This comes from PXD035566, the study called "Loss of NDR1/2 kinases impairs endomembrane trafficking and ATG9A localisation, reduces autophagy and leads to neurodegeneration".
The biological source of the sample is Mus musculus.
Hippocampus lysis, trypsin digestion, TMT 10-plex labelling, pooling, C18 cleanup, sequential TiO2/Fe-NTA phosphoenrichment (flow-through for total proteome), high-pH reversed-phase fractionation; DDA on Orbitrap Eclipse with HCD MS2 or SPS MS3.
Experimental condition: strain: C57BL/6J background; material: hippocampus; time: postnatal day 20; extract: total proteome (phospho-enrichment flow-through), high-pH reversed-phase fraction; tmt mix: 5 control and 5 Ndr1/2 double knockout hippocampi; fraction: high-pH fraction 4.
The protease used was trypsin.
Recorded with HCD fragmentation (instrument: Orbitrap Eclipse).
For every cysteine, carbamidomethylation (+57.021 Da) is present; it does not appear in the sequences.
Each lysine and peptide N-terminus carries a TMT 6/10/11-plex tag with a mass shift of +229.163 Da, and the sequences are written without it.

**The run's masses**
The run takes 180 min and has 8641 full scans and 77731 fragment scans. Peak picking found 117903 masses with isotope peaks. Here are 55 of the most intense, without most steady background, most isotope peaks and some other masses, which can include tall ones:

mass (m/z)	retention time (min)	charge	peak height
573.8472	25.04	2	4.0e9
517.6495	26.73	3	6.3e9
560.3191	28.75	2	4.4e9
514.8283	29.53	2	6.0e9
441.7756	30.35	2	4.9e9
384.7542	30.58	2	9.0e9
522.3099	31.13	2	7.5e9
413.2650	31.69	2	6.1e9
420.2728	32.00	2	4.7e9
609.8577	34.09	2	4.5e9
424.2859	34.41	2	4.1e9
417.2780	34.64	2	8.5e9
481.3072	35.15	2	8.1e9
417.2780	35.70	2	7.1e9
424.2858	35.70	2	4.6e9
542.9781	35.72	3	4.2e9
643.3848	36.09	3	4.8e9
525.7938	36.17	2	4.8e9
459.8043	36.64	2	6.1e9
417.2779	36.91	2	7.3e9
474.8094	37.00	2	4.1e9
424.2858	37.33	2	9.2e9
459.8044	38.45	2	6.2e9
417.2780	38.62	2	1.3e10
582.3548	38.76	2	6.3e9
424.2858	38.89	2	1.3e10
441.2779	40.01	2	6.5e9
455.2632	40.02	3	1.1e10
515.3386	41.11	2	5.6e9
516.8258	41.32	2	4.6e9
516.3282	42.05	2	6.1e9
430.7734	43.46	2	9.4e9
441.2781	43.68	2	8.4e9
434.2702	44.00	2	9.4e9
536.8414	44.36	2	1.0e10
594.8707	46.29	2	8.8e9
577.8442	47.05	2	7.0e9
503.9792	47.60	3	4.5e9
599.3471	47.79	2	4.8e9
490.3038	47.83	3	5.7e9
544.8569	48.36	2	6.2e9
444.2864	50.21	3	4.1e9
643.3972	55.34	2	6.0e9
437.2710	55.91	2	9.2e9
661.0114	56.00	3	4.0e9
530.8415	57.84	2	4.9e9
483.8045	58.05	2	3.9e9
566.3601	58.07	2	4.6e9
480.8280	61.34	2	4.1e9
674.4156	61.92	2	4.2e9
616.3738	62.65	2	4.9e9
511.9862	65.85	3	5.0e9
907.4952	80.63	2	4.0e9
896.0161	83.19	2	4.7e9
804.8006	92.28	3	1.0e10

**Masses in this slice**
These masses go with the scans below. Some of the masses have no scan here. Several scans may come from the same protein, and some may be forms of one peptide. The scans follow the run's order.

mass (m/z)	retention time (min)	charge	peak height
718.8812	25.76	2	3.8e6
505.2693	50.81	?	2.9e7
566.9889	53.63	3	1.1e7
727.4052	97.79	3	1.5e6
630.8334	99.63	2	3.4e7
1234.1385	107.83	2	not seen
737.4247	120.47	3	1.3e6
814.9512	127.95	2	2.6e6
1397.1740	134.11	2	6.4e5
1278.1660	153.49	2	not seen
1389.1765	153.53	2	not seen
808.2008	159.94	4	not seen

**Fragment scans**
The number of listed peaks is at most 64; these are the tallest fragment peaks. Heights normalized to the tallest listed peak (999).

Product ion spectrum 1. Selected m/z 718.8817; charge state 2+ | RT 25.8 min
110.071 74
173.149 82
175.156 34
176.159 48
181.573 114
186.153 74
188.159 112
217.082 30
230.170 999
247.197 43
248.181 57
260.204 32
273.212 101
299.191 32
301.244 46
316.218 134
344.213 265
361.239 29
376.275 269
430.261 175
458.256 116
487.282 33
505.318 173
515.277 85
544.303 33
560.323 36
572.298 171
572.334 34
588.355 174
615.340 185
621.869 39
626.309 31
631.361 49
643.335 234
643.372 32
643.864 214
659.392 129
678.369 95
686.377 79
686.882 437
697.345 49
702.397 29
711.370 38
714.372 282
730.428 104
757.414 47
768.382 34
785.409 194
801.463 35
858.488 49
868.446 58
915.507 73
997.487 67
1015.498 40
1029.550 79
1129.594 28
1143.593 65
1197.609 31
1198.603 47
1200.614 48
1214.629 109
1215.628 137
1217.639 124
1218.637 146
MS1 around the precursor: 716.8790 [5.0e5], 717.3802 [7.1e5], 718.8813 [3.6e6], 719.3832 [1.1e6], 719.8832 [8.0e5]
Peak annotations:
ion	m/z
y1	376.275
y2	505.318
b1	344.213
b2	458.256
b3	515.277
b4	572.298
b5	643.335
b6	714.372
b7	785.409
y3-64	588.355
y4-64	659.392
y5-64	730.428
y6-64	801.463
y7-64	858.488
y8-64	915.507
y9-64	1029.550
b5-17	626.309
b6-17	697.345
b7-17	768.382
b8-64	868.446
b9-64	997.487
a1	316.218
a2	430.261
a3	487.282
a4	544.303
a5	615.340
a6	686.377
a7	757.414
precursor-64^2+	686.882
cleaved tag	230.170
Top candidate: NNGGAAAM[Oxidation]EK 99%
Protein: Phosphoserine aminotransferase (Psat1, Q99K85)

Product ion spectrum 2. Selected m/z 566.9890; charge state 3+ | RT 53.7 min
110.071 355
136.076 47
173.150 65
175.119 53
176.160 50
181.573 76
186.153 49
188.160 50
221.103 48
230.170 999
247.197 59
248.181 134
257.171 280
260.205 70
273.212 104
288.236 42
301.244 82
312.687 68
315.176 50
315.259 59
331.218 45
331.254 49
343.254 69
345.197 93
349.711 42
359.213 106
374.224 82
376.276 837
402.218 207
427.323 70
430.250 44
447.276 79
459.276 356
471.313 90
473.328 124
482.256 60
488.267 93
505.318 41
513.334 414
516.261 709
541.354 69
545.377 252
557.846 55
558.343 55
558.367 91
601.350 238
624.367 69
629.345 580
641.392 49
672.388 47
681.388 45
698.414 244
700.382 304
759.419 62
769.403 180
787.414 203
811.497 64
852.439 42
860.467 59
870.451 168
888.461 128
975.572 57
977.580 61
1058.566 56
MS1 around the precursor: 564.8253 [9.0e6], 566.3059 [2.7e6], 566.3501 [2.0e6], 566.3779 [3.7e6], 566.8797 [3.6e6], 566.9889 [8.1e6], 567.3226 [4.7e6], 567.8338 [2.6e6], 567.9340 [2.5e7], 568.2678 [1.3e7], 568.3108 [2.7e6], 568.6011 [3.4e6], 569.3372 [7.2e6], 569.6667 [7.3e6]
Peak annotations:
ion	m/z
y1	376.276
y2	513.334
y2^2+	257.171
y3	641.392
y4	698.414
y4^2+	349.711
y5	811.497
b1	345.197
b2	402.218
b3	516.261
b4	629.345
b5	700.382
b6	787.414
b7	888.461
b9	1058.566
y3-17	624.367
y3-17^2+	312.687
y4-17	681.388
b6-18	769.403
b7-18	870.451
a2	374.224
a3	488.267
a4	601.350
a5	672.388
a6	759.419
a7	860.467
imm. H	110.071
cleaved tag	230.170
Top candidate: DGNLASTLGQHK 99%
Protein: F-box-like/WD repeat-containing protein TBL1X (Tbl1x, Q9QXE7) (or a close relative)

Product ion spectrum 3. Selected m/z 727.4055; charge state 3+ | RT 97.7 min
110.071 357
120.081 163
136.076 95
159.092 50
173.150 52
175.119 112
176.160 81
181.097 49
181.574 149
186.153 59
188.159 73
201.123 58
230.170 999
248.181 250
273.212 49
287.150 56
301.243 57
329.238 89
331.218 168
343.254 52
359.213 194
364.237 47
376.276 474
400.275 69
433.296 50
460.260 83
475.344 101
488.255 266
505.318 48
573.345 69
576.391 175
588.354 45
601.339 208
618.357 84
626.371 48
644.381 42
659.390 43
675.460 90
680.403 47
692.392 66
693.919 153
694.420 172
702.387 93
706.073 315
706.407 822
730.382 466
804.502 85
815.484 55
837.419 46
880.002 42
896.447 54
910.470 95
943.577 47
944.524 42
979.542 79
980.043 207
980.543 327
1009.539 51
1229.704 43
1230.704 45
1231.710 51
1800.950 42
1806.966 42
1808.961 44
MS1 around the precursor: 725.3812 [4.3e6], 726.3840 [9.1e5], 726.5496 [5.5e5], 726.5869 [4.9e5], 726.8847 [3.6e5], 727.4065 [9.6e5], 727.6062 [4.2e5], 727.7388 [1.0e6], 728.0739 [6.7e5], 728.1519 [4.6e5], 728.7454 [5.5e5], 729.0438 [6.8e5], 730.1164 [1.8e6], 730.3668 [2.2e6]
Peak annotations:
ion	m/z
y1	376.276
y2	475.344
y3	576.391
y4	675.460
y5	804.502
b1	359.213
b2	488.255
b3	601.339
b4	730.382
y6-17	943.577
b6-64	910.470
b7-64	1009.539
a1	331.218
a2	460.260
a3	573.345
a4	702.387
precursor-64^3+	706.073
imm. F	120.081
cleaved tag	230.170
Top candidate: EELEPM[Oxidation]VFREVTVK 99%
Protein: Prolyl endopeptidase (Prep, Q9QUR6)

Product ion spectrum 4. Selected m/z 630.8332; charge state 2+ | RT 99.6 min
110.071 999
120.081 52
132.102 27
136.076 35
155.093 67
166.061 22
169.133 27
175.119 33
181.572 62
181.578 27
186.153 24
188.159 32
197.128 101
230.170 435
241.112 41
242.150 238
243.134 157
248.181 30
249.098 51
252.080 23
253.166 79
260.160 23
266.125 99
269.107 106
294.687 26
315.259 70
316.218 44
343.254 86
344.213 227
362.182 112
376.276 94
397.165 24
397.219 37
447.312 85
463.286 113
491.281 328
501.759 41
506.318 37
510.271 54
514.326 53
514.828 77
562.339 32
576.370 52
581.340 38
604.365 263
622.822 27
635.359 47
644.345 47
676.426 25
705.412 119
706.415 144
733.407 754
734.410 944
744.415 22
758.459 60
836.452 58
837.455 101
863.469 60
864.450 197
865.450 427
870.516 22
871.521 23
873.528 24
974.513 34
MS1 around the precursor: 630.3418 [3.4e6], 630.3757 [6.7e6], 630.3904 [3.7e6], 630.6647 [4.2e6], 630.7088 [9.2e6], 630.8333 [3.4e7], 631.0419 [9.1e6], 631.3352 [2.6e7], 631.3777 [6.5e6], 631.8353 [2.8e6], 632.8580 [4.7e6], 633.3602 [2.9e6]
Peak annotations:
ion	m/z
y1	132.102
y2	260.160
y3	397.219
b1	344.213
b2	491.281
b3	604.365
b4	733.407
b5	864.450
y2-18	242.150
y2-17	243.134
a1	316.218
a2	463.286
a3	576.370
a4	705.412
a5	836.452
internal-MH-28	241.112
internal-HQ	266.125
internal-MH	269.107
internal-MHQ	397.165
imm. H	110.071
imm. F	120.081
cleaved tag	230.170
Top candidate: NFLEMHQL 99%
Protein: Phosphoserine aminotransferase (Psat1, Q99K85)

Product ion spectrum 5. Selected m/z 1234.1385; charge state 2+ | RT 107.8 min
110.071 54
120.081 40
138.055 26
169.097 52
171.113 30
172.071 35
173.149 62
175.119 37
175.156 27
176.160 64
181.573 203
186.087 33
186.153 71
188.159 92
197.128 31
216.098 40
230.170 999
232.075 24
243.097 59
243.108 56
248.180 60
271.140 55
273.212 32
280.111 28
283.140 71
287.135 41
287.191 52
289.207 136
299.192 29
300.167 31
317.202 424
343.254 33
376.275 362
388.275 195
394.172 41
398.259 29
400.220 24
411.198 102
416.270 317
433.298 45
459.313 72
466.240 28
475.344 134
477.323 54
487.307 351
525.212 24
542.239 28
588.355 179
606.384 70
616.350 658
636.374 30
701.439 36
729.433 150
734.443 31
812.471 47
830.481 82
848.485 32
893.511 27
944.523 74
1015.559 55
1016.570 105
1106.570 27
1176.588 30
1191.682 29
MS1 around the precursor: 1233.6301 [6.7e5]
Peak annotations: -
Top candidate: unassigned

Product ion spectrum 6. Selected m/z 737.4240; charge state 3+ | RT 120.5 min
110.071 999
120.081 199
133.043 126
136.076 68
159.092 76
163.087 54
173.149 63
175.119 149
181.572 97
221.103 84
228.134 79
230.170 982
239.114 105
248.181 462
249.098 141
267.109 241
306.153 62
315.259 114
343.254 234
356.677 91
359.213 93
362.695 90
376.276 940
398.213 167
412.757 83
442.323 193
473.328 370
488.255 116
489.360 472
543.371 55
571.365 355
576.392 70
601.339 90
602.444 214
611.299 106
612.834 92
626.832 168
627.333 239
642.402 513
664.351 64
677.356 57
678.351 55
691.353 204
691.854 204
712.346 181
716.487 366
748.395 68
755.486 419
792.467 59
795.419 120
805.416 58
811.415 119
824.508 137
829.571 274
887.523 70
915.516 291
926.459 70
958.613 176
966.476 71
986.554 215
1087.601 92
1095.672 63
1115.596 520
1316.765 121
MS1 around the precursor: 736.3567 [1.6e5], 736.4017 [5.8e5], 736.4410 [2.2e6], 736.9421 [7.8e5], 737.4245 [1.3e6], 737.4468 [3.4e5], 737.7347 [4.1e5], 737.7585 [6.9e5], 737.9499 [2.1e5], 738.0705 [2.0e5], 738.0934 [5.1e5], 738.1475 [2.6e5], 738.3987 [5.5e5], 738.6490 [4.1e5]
Peak annotations:
ion	m/z
y1	376.276
y2	489.360
y3	602.444
y4	716.487
y5	829.571
y6	958.613
y7	1095.672
b1	343.254
b2	442.323
b3	571.365
b4	642.402
b5	755.486
b6	915.516
b7	986.554
b8	1115.596
b9^2+	626.832
b10^2+	691.353
a1	315.259
a3	543.371
a6	887.523
a8	1087.601
internal-IN	228.134
internal-EH-28	239.114
internal-EH-18	249.098
internal-EH	267.109
imm. H	110.071
imm. C(cam)	133.043
cleaved tag	230.170
b9^2+ iso1	627.333
b10^2+ iso1	691.854
Top candidate: LVEALCAEHQ[Deamidated]INLIK 99%
Protein: Small ribosomal subunit protein eS12 (Rps12, P63323)

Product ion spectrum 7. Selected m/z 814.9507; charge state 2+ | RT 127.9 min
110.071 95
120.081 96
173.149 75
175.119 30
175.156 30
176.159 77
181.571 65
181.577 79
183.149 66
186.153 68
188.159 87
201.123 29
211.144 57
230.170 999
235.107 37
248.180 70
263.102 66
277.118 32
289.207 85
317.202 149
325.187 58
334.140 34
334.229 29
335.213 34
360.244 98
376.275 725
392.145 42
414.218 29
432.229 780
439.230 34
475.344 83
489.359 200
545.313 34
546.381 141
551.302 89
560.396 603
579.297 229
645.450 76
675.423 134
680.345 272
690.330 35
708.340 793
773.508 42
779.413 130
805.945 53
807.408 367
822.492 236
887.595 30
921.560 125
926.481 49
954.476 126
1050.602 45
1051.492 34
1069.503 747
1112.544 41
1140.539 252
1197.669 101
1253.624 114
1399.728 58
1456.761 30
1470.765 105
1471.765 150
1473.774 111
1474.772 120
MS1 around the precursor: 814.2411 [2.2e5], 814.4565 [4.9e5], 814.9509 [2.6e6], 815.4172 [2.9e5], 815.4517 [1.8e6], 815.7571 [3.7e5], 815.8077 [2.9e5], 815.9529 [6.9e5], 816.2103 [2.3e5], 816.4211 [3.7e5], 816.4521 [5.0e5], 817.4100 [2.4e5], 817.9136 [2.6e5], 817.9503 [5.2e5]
Peak annotations:
ion	m/z
y1	376.275
y2	489.359
y3	560.396
y4	675.423
y5	822.492
y6	921.560
y7	1050.602
y8	1197.669
b1	317.202
b2	432.229
b3	579.297
b4	708.340
b5	807.408
b6	954.476
b7	1069.503
b8	1140.539
b9	1253.624
b2-18	414.218
b4-18	690.330
b7-18	1051.492
a1	289.207
a3	551.302
a4	680.345
a5	779.413
a6	926.481
a8	1112.544
precursor-18^2+	805.945
internal-DF-28	235.107
internal-DF	263.102
internal-FE	277.118
internal-FDA	334.140
internal-DFE	392.145
imm. F	120.081
cleaved tag	230.170
Top candidate: SDFEVFDALK 99%
Protein: 5'-AMP-activated protein kinase subunit beta-2 (Prkab2, Q6PAM0)

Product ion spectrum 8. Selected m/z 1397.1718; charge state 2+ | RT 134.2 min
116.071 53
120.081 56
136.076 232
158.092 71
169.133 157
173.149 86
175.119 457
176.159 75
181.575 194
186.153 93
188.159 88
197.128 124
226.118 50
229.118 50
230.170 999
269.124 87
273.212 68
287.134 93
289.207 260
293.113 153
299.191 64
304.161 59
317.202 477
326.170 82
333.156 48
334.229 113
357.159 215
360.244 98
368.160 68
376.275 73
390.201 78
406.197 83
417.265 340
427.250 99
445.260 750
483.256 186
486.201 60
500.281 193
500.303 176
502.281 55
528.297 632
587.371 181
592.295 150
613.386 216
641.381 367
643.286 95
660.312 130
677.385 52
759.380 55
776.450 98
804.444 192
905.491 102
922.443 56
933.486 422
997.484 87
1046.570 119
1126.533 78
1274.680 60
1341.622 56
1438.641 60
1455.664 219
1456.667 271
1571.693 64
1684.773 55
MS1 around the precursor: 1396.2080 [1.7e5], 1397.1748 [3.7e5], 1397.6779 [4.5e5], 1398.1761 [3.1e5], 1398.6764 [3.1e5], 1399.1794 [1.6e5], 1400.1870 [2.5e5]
Peak annotations:
ion	m/z
y1	175.119
y2	304.161
y4	500.281
y5	660.312
y6	759.380
y7	922.443
y9	1126.533
y11	1341.622
y12	1455.664
b1	317.202
b2	445.260
b3	592.295
b6	997.484
y1-17	158.092
y2-17	287.134
y4-17	483.256
y5-17	643.286
y12-17	1438.641
b2-18	427.250
b3-64	528.297
b4-64	641.381
b5-64	804.444
b6-64	933.486
b7-64	1046.570
b9-64	1274.680
a1	289.207
a2	417.265
internal-PV-28	169.133
internal-PV	197.128
internal-ID	229.118
internal-YE	293.113
internal-PVE	326.170
internal-QGF	333.156
internal-VCP	357.159
internal-GFY	368.160
internal-IYE	406.197
internal-CPVE	486.201
imm. F	120.081
imm. Y	136.076
cleaved tag	230.170
y12 iso1	1456.667
Top candidate: SQM[Oxidation]IYEIIDNSQGFYVCPVER 99%
Protein: Phosphoserine aminotransferase (Psat1, Q99K85)

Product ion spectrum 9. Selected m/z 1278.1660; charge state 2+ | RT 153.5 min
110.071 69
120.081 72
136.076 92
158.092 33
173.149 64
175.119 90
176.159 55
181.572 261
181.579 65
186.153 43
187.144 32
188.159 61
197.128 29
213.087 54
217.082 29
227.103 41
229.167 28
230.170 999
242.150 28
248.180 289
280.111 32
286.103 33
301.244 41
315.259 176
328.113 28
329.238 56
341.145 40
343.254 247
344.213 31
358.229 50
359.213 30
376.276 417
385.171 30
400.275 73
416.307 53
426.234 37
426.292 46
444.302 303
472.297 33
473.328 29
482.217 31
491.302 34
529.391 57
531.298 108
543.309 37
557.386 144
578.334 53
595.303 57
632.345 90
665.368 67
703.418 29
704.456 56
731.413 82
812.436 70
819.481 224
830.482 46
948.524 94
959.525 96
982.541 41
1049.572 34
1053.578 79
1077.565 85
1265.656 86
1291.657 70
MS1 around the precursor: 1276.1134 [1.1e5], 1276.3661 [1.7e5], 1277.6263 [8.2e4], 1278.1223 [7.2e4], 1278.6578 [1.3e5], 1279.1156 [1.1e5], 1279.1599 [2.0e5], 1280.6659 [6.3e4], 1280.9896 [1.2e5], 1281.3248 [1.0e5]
Peak annotations: -
Top candidate: no reliable match
Several fragments fit a peptide of similar m/z: LTIFDEEVDPDAGLFSSDK (2+, m/z 1278.66): y1 376.276, b2 444.302, y2 491.302, b3 557.386, y3 578.334, y4 665.368, b4 704.456, y5 812.436, b5 819.481, b6 948.524, y7 982.541, y8 1053.578, b7 1077.565, y10 1265.656, b9 1291.657

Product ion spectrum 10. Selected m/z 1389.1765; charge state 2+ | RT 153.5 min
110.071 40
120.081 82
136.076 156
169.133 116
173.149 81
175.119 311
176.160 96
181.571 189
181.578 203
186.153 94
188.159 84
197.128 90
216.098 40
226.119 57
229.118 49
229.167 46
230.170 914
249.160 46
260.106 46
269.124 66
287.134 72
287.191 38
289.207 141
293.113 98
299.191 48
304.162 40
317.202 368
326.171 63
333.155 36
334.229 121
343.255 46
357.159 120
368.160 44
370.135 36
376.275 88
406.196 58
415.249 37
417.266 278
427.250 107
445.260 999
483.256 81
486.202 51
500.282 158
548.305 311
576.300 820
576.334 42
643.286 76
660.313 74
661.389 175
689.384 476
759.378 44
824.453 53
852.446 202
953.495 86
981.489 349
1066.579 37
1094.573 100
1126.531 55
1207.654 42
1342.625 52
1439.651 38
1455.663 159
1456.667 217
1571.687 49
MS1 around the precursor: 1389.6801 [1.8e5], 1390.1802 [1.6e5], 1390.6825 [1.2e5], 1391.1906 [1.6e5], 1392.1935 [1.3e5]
Compared with scan 8, this peptide measures about 15.99 Da lighter. Shared peaks include that scan's b2, y1, y2, y4, y5, y6, y9 and y12. Moved by the same mass: that scan's b3 to 576.300, b6 to 981.489.
Peak annotations:
ion	m/z
y1	175.119
y2	304.162
y4	500.282
y5	660.313
y6	759.378
y9	1126.531
y12	1455.663
b1	317.202
b2	445.260
b3	576.300
b4	689.384
b5	852.446
b6	981.489
b7	1094.573
b8	1207.654
y2-17	287.134
y4-17	483.256
y5-17	643.286
b2-18	427.250
a1	289.207
a2	417.266
a3	548.305
a4	661.389
a5	824.453
a6	953.495
a7	1066.579
internal-PV-28	169.133
internal-PV	197.128
internal-SQ	216.098
internal-ID	229.118
internal-QM	260.106
internal-YE	293.113
internal-PVE	326.171
internal-QGF	333.155
internal-VCP	357.159
internal-GFY	368.160
internal-IYE	406.196
internal-CPVE	486.202
imm. F	120.081
imm. Y	136.076
cleaved tag	230.170
y12 iso1	1456.667
Top candidate: SQMIYEIIDNSQGFYVCPVER 99%
Protein: Phosphoserine aminotransferase (Psat1, Q99K85)

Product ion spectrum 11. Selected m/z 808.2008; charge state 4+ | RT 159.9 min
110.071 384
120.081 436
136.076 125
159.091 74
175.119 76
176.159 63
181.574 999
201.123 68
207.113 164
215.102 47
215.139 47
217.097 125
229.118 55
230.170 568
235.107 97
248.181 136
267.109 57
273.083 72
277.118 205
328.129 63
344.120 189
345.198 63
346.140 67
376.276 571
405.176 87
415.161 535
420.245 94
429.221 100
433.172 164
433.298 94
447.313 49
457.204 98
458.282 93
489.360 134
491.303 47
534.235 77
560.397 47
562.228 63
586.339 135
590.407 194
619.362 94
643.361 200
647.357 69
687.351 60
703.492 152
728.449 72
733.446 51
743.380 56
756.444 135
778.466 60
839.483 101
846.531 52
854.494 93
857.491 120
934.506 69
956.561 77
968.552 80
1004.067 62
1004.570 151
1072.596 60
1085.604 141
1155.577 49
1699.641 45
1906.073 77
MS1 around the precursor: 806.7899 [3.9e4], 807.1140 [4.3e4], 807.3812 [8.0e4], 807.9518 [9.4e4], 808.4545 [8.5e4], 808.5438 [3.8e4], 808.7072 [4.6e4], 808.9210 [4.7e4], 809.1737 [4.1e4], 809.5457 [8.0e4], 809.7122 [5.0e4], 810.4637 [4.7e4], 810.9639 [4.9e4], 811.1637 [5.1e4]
Peak annotations:
ion	m/z
y1	376.276
y2	489.360
y3	590.407
y4	703.492
y13^2+	854.494
y15^2+	968.552
y16^2+	1004.067
y17^2+	1072.596
b1	345.198
b2	458.282
b3	586.339
b4	643.361
b5	756.444
b6	857.491
b7	956.561
b8	1085.604
b10^2+	647.357
b6-18	839.483
b19-18^2+	1155.577
a5	728.449
imm. H	110.071
imm. F	120.081
cleaved tag	230.170
y16^2+ iso1	1004.570
Top candidate: DLQGLTVEHAIDSFREGETVVLTLK isolated at M+1 99%
Protein: U4/U6.U5 tri-snRNP-associated protein 1 (Sart1, Q9Z315)

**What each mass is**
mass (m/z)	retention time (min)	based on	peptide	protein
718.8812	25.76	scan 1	NNGGAAAM[Oxidation]EK	Psat1
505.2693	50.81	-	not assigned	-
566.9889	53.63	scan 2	DGNLASTLGQHK	Tbl1x (or a close relative)
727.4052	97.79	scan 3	EELEPM[Oxidation]VFREVTVK	Prep
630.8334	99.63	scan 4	NFLEMHQL	Psat1
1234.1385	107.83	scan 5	not assigned	-
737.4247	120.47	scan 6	LVEALCAEHQ[Deamidated]INLIK	Rps12
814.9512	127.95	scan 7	SDFEVFDALK	Prkab2
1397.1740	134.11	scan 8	SQM[Oxidation]IYEIIDNSQGFYVCPVER	Psat1
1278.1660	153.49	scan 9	not assigned	-
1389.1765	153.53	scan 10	SQMIYEIIDNSQGFYVCPVER	Psat1
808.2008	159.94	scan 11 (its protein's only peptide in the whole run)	DLQGLTVEHAIDSFREGETVVLTLK isolated at M+1	Sart1 (rests on one peptide)

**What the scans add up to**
- Scans 1, 4, 8 and 10: 3 peptides of Phosphoserine aminotransferase (Psat1, Q99K85). These scans cover residues 260-269, 275-295 and 363-370 of its 370 residues.